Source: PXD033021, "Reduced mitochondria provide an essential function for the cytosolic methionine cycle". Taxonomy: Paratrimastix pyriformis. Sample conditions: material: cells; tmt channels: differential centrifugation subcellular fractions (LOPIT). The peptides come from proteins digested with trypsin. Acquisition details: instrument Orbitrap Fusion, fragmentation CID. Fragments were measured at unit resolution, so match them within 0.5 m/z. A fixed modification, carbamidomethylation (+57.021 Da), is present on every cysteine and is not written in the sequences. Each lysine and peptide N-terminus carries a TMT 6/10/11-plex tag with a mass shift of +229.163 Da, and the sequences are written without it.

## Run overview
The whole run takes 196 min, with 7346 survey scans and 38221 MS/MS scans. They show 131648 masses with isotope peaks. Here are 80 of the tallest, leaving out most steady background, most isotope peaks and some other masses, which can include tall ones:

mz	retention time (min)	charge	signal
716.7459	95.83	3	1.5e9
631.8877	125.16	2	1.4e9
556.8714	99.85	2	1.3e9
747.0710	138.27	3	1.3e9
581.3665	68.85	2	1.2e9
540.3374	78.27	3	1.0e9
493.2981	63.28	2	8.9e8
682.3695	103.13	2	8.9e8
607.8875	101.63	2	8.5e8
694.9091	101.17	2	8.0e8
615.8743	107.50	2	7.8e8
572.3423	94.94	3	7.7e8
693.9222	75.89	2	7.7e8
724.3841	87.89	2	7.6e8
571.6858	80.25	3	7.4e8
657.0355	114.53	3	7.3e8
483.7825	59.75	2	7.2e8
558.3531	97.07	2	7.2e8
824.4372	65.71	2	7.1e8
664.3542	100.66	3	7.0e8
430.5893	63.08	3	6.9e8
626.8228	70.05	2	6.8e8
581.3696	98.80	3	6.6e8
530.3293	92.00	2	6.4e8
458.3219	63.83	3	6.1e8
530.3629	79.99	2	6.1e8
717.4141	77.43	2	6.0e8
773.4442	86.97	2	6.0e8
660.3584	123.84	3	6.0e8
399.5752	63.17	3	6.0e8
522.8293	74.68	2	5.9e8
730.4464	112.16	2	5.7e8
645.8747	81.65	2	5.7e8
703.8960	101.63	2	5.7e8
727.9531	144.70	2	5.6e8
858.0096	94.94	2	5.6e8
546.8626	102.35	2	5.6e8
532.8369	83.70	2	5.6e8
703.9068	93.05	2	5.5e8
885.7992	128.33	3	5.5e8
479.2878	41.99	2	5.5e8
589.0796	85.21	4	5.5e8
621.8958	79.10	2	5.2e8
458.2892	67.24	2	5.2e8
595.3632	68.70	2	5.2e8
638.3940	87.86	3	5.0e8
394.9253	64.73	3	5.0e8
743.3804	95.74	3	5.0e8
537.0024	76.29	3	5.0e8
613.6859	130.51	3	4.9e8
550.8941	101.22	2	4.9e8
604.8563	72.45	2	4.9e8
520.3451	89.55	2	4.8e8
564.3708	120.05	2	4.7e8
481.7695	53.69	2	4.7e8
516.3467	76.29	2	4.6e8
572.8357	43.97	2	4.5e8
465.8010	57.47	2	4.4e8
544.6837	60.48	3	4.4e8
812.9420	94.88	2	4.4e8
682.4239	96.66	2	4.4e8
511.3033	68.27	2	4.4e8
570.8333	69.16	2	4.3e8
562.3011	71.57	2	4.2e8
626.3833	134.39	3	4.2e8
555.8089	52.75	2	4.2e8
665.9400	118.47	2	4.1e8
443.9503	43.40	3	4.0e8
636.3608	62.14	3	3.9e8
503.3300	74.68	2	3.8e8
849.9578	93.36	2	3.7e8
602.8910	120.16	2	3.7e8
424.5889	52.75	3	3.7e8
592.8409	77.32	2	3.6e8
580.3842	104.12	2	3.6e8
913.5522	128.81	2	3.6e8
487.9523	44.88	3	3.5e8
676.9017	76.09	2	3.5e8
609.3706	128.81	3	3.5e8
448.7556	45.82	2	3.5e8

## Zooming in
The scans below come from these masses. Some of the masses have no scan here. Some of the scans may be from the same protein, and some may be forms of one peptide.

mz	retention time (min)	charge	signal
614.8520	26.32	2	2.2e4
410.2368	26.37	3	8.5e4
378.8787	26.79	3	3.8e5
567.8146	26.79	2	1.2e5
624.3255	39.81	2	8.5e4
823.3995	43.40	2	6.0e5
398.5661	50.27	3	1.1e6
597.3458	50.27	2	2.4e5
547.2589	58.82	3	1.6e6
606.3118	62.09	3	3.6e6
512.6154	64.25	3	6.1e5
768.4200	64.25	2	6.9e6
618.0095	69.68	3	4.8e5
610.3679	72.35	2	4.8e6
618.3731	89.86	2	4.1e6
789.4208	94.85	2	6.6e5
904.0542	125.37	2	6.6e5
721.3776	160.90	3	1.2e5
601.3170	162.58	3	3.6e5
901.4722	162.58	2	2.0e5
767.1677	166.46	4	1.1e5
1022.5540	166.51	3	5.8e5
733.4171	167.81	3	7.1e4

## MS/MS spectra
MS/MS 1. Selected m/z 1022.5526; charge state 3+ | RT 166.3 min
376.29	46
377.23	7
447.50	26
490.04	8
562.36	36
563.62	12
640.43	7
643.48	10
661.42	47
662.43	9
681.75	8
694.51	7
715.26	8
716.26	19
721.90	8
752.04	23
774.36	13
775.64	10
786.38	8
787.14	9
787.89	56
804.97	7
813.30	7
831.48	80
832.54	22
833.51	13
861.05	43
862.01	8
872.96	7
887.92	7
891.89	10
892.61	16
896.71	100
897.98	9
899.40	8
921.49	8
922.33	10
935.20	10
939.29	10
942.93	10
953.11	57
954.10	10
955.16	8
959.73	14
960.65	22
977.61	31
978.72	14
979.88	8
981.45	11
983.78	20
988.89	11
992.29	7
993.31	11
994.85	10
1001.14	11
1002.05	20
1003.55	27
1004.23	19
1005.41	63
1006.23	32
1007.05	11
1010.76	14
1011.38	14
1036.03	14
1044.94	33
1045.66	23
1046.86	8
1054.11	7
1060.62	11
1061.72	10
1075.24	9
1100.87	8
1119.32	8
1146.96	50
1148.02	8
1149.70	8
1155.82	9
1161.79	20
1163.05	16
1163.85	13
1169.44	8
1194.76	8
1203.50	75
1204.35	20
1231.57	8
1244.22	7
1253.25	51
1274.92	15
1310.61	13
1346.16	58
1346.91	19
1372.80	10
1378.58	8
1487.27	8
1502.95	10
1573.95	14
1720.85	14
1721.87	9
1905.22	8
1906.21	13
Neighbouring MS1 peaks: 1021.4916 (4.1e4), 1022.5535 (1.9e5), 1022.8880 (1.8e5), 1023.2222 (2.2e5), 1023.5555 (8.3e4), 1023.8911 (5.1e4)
Possible peptides:
- IYDSPSLPEAEAAFAITTQGIVDAK (confidence 0.99)
Annotated peaks:
- 896.71: b15^2
- 831.48: y6
- 1203.50: b21^2
- 1005.41: b7
- 1346.16: b24^2
- 953.11: b16^2
- 787.89: b13^2
- 1146.96: b20^2
- 661.42: y4
- 376.29: y1
- 861.05: b14^2
- 562.36: y3
- 1044.94: b18-H2O^2
- 1006.23: b7 isotope
- 1003.55: b17^2
- 752.04: b12^2
- 832.54: y6 isotope
- 1161.79: y9
- 892.61: b6
- 1720.85: b14
- 1573.95: b13
- 959.73: y7
- 774.36: y5
- 1060.62: y8
- 662.43: y4 isotope
- 1721.87: b14 isotope
- 1231.57: b9
- 377.23: y1 isotope
- 1054.11: b18^2

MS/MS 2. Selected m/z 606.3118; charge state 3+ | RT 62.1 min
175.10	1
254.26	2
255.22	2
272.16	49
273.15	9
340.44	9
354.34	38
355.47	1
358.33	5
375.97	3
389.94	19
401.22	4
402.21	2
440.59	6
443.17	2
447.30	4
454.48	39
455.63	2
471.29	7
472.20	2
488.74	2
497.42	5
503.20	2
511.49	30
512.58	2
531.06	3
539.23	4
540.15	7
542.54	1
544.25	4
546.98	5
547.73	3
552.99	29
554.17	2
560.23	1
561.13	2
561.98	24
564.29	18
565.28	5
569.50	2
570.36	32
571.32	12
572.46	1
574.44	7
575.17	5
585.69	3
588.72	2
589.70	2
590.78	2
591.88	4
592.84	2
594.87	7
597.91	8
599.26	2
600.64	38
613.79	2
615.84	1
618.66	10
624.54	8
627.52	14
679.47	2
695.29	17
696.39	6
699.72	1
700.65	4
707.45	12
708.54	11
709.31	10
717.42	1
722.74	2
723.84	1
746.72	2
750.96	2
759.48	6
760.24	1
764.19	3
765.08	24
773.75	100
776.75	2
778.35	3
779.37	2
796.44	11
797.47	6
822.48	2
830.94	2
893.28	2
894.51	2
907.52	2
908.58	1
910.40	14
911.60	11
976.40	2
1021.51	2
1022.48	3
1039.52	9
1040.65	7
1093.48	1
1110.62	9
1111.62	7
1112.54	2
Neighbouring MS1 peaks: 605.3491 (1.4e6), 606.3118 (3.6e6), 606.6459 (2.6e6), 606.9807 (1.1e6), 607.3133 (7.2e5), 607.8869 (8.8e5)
Possible peptides:
- QIVHAENTMYEPR (confidence 0.99)
Annotated peaks:
- 773.75: b11^2
- 272.16: y2
- 454.48: b6^2
- 600.64: p-H2O^3
- 354.34: b4^2
- 570.36: b3
- 511.49: b7^2
- 552.99: b8-H2O^2
- 561.98: b8^2
- 389.94: b5^2 or y6-H2O^2
- 564.29: y4
- 695.29: y5
- 910.40: y7
- 627.52: b9^2
- 571.32: b3 isotope
- 707.45: b4
- 796.44: y6
- 618.66: b9-H2O^2 or b9-NH3^2
- 1039.52: y8
- 1110.62: y9
- 1040.65: y8 isotope
- 1111.62: y9 isotope
- 471.29: b2
- 696.39: y5 isotope
- 797.47: y6 isotope
- 358.33: b1
- 565.28: y4 isotope
- 401.22: y3
- 1022.48: y8-NH3
- 907.52: b6
- 472.20: b2 isotope

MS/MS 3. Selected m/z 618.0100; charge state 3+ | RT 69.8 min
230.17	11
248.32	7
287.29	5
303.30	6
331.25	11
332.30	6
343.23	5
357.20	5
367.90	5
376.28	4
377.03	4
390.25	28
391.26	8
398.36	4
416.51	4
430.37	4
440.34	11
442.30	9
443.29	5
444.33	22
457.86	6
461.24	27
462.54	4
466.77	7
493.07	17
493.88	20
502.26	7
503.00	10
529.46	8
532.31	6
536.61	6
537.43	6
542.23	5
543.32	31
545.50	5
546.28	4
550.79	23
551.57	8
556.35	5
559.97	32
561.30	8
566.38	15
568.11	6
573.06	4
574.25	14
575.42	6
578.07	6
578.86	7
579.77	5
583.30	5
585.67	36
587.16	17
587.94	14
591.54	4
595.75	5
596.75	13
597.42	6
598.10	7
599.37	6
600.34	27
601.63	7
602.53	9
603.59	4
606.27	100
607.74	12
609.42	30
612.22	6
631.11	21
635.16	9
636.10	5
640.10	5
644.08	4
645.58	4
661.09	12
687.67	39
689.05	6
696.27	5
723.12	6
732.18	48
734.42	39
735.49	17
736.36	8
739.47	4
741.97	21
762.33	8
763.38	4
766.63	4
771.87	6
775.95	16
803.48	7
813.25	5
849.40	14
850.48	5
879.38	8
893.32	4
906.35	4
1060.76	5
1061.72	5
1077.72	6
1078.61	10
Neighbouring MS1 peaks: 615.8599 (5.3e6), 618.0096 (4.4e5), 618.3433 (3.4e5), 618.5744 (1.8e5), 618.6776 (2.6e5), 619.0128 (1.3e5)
Possible peptides:
- PAPAPAPTASTSIASQR (confidence 0.99)
Annotated peaks:
- 732.18: b14^2
- 734.42: b6
- 687.67: b13-H2O^2
- 559.97: y11^2
- 390.25: y3
- 461.24: y4
- 550.79: y11-H2O^2
- 735.49: b6 isotope
- 566.38: b4
- 574.25: y5
- 849.40: y8
- 596.75: b11^2
- 331.25: y6^2
- 762.33: y7
- 391.26: y3 isotope
- 575.42: y5 isotope
- 556.35: y5-H2O
- 850.48: y8 isotope

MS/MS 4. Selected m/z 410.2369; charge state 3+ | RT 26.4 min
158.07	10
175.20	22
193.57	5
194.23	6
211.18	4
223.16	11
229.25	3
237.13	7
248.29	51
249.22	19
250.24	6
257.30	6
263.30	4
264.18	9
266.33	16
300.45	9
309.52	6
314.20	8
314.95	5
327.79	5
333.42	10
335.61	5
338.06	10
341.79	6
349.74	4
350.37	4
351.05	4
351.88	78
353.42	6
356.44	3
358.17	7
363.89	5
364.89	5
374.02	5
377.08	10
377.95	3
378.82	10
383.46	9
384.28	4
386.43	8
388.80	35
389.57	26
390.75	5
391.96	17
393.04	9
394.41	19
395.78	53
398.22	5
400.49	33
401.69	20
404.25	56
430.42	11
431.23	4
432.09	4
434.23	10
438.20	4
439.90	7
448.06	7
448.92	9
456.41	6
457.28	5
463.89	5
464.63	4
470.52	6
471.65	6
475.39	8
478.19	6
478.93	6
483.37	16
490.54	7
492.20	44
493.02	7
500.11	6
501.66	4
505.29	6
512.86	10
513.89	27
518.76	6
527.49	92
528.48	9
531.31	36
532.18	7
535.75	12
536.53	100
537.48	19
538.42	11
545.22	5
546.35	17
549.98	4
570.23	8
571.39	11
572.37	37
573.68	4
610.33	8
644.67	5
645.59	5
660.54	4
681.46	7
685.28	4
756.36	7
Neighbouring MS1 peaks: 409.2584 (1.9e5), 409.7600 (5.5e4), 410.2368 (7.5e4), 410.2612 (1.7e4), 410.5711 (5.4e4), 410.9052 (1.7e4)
Possible peptides:
- RSPGAPTSAR (confidence 0.90)
Annotated peaks:
- 404.25: p-H2O^3
- 492.20: b8^2
- 531.31: y5
- 175.20: y1
- 483.37: b8-H2O^2
- 266.33: y5^2
- 434.23: y4
- 378.82: y8^2
- 448.92: b7^2
- 570.23: b3
- 610.33: b4-NH3
- 756.36: y8
- 532.18: y5 isotope

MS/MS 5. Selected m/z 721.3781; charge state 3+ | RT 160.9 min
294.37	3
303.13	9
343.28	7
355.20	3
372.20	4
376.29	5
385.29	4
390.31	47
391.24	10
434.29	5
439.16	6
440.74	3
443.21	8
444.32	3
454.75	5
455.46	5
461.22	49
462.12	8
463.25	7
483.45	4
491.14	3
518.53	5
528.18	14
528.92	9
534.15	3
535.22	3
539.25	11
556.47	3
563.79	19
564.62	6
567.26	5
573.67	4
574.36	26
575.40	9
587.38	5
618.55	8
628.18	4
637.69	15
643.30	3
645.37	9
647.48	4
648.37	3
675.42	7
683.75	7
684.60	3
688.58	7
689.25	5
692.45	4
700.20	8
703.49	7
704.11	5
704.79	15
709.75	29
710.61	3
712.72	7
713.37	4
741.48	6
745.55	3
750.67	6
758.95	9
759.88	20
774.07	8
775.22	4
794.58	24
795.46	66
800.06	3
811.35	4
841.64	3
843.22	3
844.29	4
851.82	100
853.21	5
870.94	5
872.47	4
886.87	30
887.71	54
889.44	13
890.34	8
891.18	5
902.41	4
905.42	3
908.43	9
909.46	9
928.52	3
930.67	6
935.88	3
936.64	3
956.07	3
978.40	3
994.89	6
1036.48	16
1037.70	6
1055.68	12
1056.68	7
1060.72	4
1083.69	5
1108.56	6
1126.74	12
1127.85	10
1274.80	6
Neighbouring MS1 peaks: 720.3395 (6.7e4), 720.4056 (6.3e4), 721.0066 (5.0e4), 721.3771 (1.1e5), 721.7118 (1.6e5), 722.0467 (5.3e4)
Possible peptides:
- ITMLYGFAFDEALASQR (confidence 0.99)
Annotated peaks:
- 851.82: b13^2
- 461.22: y4
- 390.31: y3
- 886.87: b14^2
- 574.36: y5
- 794.58: y14^2
- 759.88: b11^2
- 563.79: b8^2
- 1036.48: y9
- 637.69: b9^2
- 889.44: y8
- 1055.68: b7
- 1126.74: b8
- 391.24: y3 isotope
- 1127.85: b8 isotope
- 645.37: y6
- 303.13: y2
- 908.43: b6
- 462.12: y4 isotope
- 890.34: y8 isotope
- 688.58: b4
- 1056.68: b7 isotope
- 343.28: b1

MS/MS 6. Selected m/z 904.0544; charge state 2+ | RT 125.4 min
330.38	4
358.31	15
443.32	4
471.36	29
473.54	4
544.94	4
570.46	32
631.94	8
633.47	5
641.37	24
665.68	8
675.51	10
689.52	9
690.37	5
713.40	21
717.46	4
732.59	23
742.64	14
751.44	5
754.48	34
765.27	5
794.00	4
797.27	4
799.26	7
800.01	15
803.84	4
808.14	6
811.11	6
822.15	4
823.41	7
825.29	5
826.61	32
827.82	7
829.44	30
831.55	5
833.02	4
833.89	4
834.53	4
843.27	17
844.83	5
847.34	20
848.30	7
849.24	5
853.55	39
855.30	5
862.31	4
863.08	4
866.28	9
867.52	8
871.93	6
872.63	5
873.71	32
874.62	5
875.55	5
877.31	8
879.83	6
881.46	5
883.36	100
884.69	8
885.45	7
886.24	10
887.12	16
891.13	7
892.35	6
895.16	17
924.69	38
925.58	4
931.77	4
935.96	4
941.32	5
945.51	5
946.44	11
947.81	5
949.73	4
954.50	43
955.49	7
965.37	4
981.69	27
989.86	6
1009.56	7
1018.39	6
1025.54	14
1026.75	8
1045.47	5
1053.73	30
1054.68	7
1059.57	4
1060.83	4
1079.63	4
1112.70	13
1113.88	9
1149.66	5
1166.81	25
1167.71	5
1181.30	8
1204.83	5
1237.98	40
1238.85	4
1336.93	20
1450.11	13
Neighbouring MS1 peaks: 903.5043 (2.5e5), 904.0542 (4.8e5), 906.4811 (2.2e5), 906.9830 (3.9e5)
Possible peptides:
- QLVALVAGPPTLTAAR (confidence 0.99)
Annotated peaks:
- 883.36: y9
- 954.50: y10
- 1237.98: y13
- 853.55: b6
- 924.69: b7
- 754.48: b5
- 570.46: b3
- 826.61: y8
- 1053.73: y11
- 471.36: b2
- 981.69: b8
- 1166.81: y12
- 641.37: b4
- 1336.93: y14
- 895.16: p-H2O^2
- 358.31: b1
- 1450.11: y15
- 1054.68: y11 isotope
- 955.49: y10 isotope
- 1167.71: y12 isotope
- 1149.66: y12-NH3
- 330.38: a1
- 1238.85: y13 isotope
- 1060.83: b9-H2O
- 443.32: a2
- 925.58: b7 isotope

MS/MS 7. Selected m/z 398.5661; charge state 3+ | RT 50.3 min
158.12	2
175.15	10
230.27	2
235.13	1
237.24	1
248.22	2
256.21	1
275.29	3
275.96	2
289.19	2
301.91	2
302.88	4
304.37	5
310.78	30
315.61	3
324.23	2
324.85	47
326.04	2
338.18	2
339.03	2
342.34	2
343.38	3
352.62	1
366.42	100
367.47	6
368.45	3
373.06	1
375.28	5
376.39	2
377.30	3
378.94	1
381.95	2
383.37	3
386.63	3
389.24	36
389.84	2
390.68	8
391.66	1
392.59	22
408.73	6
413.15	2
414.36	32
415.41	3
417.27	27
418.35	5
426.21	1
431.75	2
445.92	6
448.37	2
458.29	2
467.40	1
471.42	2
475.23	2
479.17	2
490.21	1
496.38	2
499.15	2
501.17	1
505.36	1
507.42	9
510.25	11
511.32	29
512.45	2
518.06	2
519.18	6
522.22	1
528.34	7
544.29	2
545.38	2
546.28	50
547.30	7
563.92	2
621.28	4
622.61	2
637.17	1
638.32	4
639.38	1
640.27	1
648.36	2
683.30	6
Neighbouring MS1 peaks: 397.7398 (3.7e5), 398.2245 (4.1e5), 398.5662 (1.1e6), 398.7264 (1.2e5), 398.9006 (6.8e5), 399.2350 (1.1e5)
Possible peptides:
- LAPHELER (confidence 0.99)
Annotated peaks:
- 546.28: y4
- 324.85: b4^2
- 389.24: b5^2
- 414.36: b2
- 511.32: b3
- 417.27: y3
- 392.59: p-H2O^3
- 510.25: b7^2
- 175.15: y1
- 390.68: y6^2
- 547.30: y4 isotope
- 445.92: b6^2
- 683.30: y5
- 418.35: y3 isotope
- 415.41: b2 isotope
- 343.38: b1
- 512.45: b3 isotope
- 342.34: y5^2
- 648.36: b4
- 158.12: y1-NH3

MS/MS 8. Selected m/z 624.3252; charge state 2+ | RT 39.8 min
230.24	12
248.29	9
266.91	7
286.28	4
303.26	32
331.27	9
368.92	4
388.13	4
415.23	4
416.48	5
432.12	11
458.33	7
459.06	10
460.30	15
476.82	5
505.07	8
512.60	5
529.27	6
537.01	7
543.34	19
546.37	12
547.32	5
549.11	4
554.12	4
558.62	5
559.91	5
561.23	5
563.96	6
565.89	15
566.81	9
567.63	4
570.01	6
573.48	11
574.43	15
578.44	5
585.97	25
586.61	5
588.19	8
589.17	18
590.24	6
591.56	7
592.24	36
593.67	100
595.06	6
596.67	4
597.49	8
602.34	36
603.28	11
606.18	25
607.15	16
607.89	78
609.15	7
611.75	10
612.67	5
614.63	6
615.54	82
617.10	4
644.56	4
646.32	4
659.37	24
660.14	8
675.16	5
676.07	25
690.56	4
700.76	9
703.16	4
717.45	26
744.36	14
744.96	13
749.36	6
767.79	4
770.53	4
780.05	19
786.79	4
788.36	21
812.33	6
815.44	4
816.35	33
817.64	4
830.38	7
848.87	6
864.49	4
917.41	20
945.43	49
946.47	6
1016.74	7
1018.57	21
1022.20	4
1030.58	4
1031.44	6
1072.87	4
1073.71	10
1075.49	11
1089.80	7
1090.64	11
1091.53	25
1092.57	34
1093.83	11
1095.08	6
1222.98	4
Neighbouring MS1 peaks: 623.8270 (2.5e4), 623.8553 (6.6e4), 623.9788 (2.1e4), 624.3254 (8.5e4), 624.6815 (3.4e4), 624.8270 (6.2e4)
Possible peptides:
- TEEGAVEAGR (confidence 0.99)
Annotated peaks:
- 615.54: p-H2O^2
- 945.43: b7
- 602.34: y6
- 816.35: b6
- 303.26: a1 or y3
- 717.45: b5
- 659.37: y7
- 788.36: y8
- 917.41: y9
- 589.17: b3
- 460.30: b2
- 603.28: y6 isotope
- 432.12: y4 or a2
- 331.27: b1
- 946.47: b7 isotope
- 590.24: b3 isotope
- 561.23: a3
- 415.23: y4-NH3
- 646.32: b4

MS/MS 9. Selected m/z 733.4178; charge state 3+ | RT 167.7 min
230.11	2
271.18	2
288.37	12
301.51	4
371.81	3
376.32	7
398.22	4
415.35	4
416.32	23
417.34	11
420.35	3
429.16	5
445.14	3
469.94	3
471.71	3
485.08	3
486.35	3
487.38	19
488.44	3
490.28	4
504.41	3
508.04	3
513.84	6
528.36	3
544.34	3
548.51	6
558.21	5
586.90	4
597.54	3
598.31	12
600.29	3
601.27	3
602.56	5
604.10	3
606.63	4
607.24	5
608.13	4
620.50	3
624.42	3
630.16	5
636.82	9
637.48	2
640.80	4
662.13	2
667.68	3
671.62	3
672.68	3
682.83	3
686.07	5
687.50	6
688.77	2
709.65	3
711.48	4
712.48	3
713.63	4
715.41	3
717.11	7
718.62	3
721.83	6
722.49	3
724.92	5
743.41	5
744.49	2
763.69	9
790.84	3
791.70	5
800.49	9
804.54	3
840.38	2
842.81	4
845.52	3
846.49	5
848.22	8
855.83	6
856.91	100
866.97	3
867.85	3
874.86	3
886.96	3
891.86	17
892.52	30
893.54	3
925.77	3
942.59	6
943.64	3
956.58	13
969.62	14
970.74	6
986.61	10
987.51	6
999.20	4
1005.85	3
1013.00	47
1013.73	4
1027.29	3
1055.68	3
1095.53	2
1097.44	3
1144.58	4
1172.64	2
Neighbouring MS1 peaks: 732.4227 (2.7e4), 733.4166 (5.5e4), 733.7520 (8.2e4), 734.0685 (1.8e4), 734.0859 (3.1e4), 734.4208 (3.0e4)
Possible peptides:
- SQIQGLIGSVEEQLAQLR (confidence 0.99)
Annotated peaks:
- 856.91: b14^2
- 1013.00: b17^2
- 416.32: y3
- 487.38: y4
- 891.86: b15^2
- 969.62: b7
- 288.37: y2
- 598.31: b10-H2O^2 or b10-NH3^2
- 986.61: y8
- 970.74: b7 isotope
- 987.51: y8 isotope
- 743.41: b5
- 586.90: y10^2
- 488.44: y4 isotope
- 744.49: b5 isotope
- 1172.64: y10

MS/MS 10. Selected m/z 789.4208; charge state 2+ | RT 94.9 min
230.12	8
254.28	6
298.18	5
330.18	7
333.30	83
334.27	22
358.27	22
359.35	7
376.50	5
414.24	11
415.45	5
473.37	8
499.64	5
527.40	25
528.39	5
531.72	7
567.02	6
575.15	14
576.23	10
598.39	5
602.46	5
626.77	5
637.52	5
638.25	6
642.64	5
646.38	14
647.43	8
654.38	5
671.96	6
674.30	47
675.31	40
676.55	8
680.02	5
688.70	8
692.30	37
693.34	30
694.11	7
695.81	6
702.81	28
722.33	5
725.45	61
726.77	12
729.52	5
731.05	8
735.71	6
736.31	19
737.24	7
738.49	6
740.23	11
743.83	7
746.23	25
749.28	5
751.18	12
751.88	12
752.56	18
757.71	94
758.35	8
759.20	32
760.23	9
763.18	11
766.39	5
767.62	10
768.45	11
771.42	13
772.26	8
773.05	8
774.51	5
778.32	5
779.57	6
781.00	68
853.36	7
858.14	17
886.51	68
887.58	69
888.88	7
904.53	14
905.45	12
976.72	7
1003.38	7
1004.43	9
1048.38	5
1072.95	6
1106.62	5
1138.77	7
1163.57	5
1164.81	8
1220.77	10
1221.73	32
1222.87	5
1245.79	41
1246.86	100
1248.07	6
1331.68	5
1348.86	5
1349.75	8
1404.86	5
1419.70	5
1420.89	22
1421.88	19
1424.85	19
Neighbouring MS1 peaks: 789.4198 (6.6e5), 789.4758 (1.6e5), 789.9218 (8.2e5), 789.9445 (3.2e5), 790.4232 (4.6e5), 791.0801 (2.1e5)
Possible peptides:
- QGCVIVPFDGTR (confidence 0.98)
Annotated peaks:
- 333.30: y3
- 886.51: b6
- 674.30: b4
- 1245.79: b9
- 692.30: y6
- 358.27: b1
- 904.53: y8
- 575.15: b3
- 646.38: a4
- 1220.77: y11
- 330.18: a1
- 359.35: b1 isotope
- 1163.57: y10

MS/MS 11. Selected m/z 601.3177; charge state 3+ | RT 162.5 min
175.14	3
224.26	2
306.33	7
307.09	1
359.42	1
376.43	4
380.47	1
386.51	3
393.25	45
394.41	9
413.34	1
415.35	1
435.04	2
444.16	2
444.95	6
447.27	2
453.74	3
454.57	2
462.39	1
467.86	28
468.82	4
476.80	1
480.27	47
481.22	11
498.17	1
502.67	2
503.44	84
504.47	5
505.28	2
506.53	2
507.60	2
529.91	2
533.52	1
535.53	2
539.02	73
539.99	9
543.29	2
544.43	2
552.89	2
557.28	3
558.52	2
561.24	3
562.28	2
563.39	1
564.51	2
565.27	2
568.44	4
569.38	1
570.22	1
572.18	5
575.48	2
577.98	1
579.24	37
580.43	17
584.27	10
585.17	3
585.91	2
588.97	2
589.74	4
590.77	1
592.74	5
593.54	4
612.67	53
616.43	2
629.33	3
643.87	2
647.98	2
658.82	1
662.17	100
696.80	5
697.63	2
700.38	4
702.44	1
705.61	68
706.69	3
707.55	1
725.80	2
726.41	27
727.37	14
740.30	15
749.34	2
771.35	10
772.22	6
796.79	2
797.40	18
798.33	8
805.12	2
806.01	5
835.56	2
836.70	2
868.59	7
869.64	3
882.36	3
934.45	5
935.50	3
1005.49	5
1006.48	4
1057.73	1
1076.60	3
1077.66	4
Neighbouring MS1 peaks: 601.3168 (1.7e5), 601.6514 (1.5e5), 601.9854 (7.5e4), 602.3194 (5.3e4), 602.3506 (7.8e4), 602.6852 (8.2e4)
Possible peptides:
- EILDAYAAFVSSMR (confidence 0.99)
Annotated peaks:
- 662.17: b10^2
- 503.44: b7^2
- 539.02: b8^2
- 705.61: b11^2
- 612.67: b9^2
- 480.27: y4
- 393.25: y3
- 579.24: y5
- 467.86: b6^2
- 726.41: y6
- 797.40: y7
- 580.43: y5 isotope
- 727.37: y6 isotope
- 481.22: y4 isotope
- 771.35: b5
- 394.41: y3 isotope
- 798.33: y7 isotope
- 306.33: y2
- 868.59: y8
- 772.22: b5 isotope
- 934.45: b6
- 1005.49: b7
- 700.38: b4
- 1006.48: b7 isotope
- 1076.60: b8
- 175.14: y1
- 935.50: b6 isotope
- 869.64: y8 isotope

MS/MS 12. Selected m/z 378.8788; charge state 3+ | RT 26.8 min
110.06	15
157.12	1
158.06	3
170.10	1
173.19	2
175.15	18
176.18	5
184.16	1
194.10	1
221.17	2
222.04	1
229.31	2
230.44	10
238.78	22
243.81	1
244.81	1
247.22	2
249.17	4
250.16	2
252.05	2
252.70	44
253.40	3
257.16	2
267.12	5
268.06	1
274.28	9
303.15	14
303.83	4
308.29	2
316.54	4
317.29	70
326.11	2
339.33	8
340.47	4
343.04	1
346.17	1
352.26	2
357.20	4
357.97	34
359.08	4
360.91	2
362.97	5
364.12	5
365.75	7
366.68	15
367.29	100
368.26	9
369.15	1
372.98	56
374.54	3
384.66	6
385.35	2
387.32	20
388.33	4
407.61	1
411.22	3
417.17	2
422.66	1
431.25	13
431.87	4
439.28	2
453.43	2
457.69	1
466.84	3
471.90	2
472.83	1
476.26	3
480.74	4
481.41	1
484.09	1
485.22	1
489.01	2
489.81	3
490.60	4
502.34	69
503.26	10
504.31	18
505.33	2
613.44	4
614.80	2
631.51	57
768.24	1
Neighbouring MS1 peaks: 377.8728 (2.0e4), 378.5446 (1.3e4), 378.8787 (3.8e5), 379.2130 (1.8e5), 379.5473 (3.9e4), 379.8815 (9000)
Possible peptides:
- HHEDLVR (confidence 0.99)
Annotated peaks:
- 367.29: b1
- 317.29: b3^2
- 502.34: y4
- 631.51: y5
- 372.98: p-H2O^3
- 252.70: b2^2
- 387.32: y3
- 504.31: b2
- 175.15: y1
- 110.06: imm(H)
- 431.25: b5^2
- 503.26: y4 isotope
- 368.26: b1 isotope
- 274.28: y2
- 339.33: a1
- 384.66: y6^2
- 480.74: b6^2
- 388.33: y3 isotope
- 476.26: a2
- 505.33: b2 isotope

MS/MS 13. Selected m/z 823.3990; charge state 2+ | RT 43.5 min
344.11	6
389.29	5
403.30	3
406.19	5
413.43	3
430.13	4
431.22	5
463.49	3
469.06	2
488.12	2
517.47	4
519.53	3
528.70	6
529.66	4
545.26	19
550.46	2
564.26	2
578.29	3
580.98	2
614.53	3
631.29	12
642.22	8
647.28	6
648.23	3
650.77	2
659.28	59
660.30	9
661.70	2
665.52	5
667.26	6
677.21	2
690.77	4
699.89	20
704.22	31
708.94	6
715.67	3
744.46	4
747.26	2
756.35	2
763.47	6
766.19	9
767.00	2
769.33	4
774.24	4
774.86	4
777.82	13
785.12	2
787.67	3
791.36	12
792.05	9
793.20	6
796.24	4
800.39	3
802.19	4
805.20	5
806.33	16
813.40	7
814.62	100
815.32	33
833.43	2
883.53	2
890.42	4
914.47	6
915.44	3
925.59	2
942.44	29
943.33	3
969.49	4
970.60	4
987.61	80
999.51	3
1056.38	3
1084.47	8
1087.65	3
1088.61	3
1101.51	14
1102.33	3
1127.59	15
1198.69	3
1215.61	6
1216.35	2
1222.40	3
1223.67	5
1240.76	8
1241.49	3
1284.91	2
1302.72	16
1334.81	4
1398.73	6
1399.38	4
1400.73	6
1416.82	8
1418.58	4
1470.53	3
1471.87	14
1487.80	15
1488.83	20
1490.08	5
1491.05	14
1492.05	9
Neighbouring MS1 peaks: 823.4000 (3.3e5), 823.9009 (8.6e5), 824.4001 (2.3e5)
Possible peptides:
- NSNNPGEGGAICAR (confidence 0.99)
Annotated peaks:
- 814.62: p-H2O^2
- 987.61: y10
- 659.28: b4
- 815.32: p-NH3^2
- 704.22: y7
- 942.44: b7
- 545.26: b3
- 1302.72: y13
- 1127.59: b10
- 1471.87: b13
- 1101.51: y11
- 631.29: a4
- 660.30: b4 isotope
- 1240.76: b11
- 1084.47: y11-NH3
- 642.22: b4-NH3
- 813.40: b6
- 1215.61: y12
- 647.28: y6
- 1400.73: b12
- 1223.67: b11-NH3
- 406.19: y3
- 431.22: b2
- 969.49: y10-H2O
- 890.42: y9
- 517.47: a3
- 1102.33: y11 isotope
- 648.23: y6 isotope
- 943.33: b7 isotope
- 999.51: b8
- 403.30: a2
- 1056.38: b9
- 756.35: b5
- 833.43: y8

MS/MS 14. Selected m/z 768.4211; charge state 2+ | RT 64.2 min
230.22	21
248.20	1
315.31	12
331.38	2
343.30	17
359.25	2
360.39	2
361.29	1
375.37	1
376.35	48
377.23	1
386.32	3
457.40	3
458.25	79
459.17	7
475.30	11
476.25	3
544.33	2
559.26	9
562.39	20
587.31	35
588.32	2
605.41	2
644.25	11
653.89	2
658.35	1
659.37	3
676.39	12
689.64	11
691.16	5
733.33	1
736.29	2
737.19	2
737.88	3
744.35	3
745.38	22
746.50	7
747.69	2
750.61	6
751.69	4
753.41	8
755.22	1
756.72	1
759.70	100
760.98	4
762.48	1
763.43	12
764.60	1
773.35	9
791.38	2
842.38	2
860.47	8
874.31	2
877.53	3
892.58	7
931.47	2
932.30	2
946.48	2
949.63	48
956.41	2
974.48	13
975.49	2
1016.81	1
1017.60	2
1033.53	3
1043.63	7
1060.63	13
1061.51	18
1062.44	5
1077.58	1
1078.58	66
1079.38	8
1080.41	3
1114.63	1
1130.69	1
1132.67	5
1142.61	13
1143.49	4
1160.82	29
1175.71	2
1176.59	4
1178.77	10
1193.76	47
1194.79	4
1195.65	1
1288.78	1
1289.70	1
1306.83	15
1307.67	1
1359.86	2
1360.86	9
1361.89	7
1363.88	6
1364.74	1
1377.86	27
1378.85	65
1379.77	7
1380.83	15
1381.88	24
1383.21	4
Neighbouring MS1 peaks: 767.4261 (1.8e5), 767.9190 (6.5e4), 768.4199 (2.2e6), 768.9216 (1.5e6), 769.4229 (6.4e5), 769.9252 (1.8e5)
Possible peptides:
- IDEGESNSVK (confidence 0.99)
Annotated peaks:
- 759.70: p-H2O^2
- 458.25: b2
- 1078.58: y8
- 376.35: y1
- 949.63: y7
- 1193.76: y9
- 587.31: b3
- 745.38: a5 or y5-H2O
- 562.39: y3
- 1061.51: b8
- 343.30: b1
- 1060.63: y8-H2O
- 974.48: b7
- 1142.61: b9-H2O
- 763.43: y5
- 315.31: a1
- 676.39: y4
- 475.30: y2 or y7^2
- 644.25: b4
- 773.35: b5
- 559.26: a3
- 860.47: b6
- 892.58: y6
- 1043.63: b8-H2O
- 459.17: b2 isotope
- 1062.44: b8 isotope
- 1132.67: a9
- 1176.59: y9-NH3
- 1194.79: y9 isotope
- 1033.53: a8
- 659.37: y4-NH3
- 457.40: y2-H2O
- 975.49: b7 isotope
- 1175.71: y9-H2O
- 588.32: b3 isotope
- 842.38: b6-H2O
- 946.48: a7
- 764.60: y5 isotope
- 377.23: y1 isotope

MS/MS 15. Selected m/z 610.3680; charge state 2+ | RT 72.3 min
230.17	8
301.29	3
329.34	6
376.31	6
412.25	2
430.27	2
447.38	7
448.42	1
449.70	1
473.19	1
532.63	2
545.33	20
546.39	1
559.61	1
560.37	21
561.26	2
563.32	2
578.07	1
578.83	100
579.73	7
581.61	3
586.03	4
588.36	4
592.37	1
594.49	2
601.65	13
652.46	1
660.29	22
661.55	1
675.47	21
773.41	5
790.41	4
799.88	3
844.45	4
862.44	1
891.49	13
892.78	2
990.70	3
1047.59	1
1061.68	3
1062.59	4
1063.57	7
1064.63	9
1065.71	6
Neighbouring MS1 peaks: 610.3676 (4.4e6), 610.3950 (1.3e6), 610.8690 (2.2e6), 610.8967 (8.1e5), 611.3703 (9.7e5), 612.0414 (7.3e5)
Possible peptides:
- ISDDLAK (confidence 0.98)
Annotated peaks:
- 660.29: b4
- 560.37: y3
- 675.47: y4
- 545.33: b3
- 601.65: p-H2O^2
- 447.38: y2
- 376.31: y1
- 329.34: y4-H2O^2
- 790.41: y5
- 844.45: b6
- 412.25: b2-H2O
- 561.26: y3 isotope
- 546.39: b3 isotope
- 448.42: y2 isotope

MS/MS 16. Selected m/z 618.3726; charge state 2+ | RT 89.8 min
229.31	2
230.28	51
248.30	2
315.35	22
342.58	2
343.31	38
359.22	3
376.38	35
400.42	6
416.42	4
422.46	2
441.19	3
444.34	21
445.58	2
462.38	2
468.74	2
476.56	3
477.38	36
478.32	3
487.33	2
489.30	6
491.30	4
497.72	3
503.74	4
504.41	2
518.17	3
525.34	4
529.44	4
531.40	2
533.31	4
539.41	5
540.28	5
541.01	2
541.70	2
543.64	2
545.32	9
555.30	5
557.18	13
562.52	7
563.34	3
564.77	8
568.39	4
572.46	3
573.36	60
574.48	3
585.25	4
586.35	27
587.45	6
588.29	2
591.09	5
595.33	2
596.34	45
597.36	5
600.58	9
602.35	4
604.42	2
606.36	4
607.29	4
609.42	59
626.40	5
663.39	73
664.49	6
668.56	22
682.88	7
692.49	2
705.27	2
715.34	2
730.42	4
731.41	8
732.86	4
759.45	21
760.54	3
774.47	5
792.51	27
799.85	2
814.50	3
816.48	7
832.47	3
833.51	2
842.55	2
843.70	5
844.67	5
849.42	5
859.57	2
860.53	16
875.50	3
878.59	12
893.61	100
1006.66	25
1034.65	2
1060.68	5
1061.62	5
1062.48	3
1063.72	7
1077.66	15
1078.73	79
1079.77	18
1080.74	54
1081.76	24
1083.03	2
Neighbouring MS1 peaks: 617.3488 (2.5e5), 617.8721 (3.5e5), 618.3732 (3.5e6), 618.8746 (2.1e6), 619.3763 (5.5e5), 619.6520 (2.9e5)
Possible peptides: no reliable match

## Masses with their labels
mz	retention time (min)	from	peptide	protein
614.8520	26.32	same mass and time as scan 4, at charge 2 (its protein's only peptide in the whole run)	RSPGAPTSAR	MJ1316 RNA cyclic group end recognition domain-containing protein (A0ABQ8UPW9) (rests on one peptide)
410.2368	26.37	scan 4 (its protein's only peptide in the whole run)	RSPGAPTSAR	MJ1316 RNA cyclic group end recognition domain-containing protein (A0ABQ8UPW9) (rests on one peptide)
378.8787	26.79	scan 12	HHEDLVR	Calponin-homology (CH) domain-containing protein (A0ABQ8UVR9)
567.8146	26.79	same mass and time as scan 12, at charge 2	HHEDLVR	Calponin-homology (CH) domain-containing protein (A0ABQ8UVR9)
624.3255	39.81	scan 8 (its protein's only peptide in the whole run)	TEEGAVEAGR	Protein farnesyltransferase subunit beta (A0ABQ8UG70) (rests on one peptide)
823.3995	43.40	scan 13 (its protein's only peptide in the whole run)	NSNNPGEGGAICAR	Right handed beta helix domain-containing protein (A0ABQ8ULA3) (rests on one peptide)
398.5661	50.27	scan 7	LAPHELER	Uncharacterized protein (A0ABQ8UU77)
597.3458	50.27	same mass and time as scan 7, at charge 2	LAPHELER	Uncharacterized protein (A0ABQ8UU77)
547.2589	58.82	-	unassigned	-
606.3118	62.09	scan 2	QIVHAENTMYEPR	Golgin subfamily A member 7/ERF4 domain-containing protein (A0ABQ8USI4)
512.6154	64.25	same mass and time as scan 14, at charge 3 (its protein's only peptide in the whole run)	IDEGESNSVK	Nucleolar and coiled-body phosphoprotein 1 (A0ABQ8USZ7) (rests on one peptide)
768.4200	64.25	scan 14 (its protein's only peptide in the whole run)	IDEGESNSVK	Nucleolar and coiled-body phosphoprotein 1 (A0ABQ8USZ7) (rests on one peptide)
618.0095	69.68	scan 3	PAPAPAPTASTSIASQR	Calponin-homology (CH) domain-containing protein (A0ABQ8UVR9)
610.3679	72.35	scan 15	ISDDLAK	Uncharacterized protein (A0ABQ8UU77)
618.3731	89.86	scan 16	unassigned	-
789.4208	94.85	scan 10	QGCVIVPFDGTR	Golgin subfamily A member 7/ERF4 domain-containing protein (A0ABQ8USI4)
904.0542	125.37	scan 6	QLVALVAGPPTLTAAR	Calponin-homology (CH) domain-containing protein (A0ABQ8UVR9)
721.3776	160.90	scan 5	ITMLYGFAFDEALASQR	Uncharacterized protein (A0ABQ8U958)
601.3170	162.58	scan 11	EILDAYAAFVSSMR	Uncharacterized protein (A0ABQ8U958)
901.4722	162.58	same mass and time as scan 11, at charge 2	EILDAYAAFVSSMR	Uncharacterized protein (A0ABQ8U958)
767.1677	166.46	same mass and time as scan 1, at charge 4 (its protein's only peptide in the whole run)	IYDSPSLPEAEAAFAITTQGIVDAK	DNA repair protein RAD51 homolog (A0ABQ8UNL1) (rests on one peptide)
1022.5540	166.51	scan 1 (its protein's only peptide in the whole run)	IYDSPSLPEAEAAFAITTQGIVDAK	DNA repair protein RAD51 homolog (A0ABQ8UNL1) (rests on one peptide)
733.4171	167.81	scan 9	SQIQGLIGSVEEQLAQLR	KRT16 of Homo sapiens (or a close relative), a contaminant

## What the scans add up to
- Scans 2 and 10: 2 peptides of Golgin subfamily A member 7/ERF4 domain-containing protein (PAPYR_3104, A0ABQ8USI4). These scans cover residues 26-37 and 109-121 of its 142 residues.
- Scans 3, 6 and 12: 3 peptides of Calponin-homology (CH) domain-containing protein (PAPYR_215, A0ABQ8UVR9). These scans cover residues 544-559, 911-927 and 1080-1086 of its 1339 residues.
- Scans 5 and 11: 2 peptides of Uncharacterized protein (PAPYR_10696, A0ABQ8U958). These scans cover residues 33-49 and 175-188 of its 269 residues.
- Scans 7 and 15: 2 peptides of Uncharacterized protein (PAPYR_695, A0ABQ8UU77). These scans cover residues 67-74 and 123-129 of its 286 residues.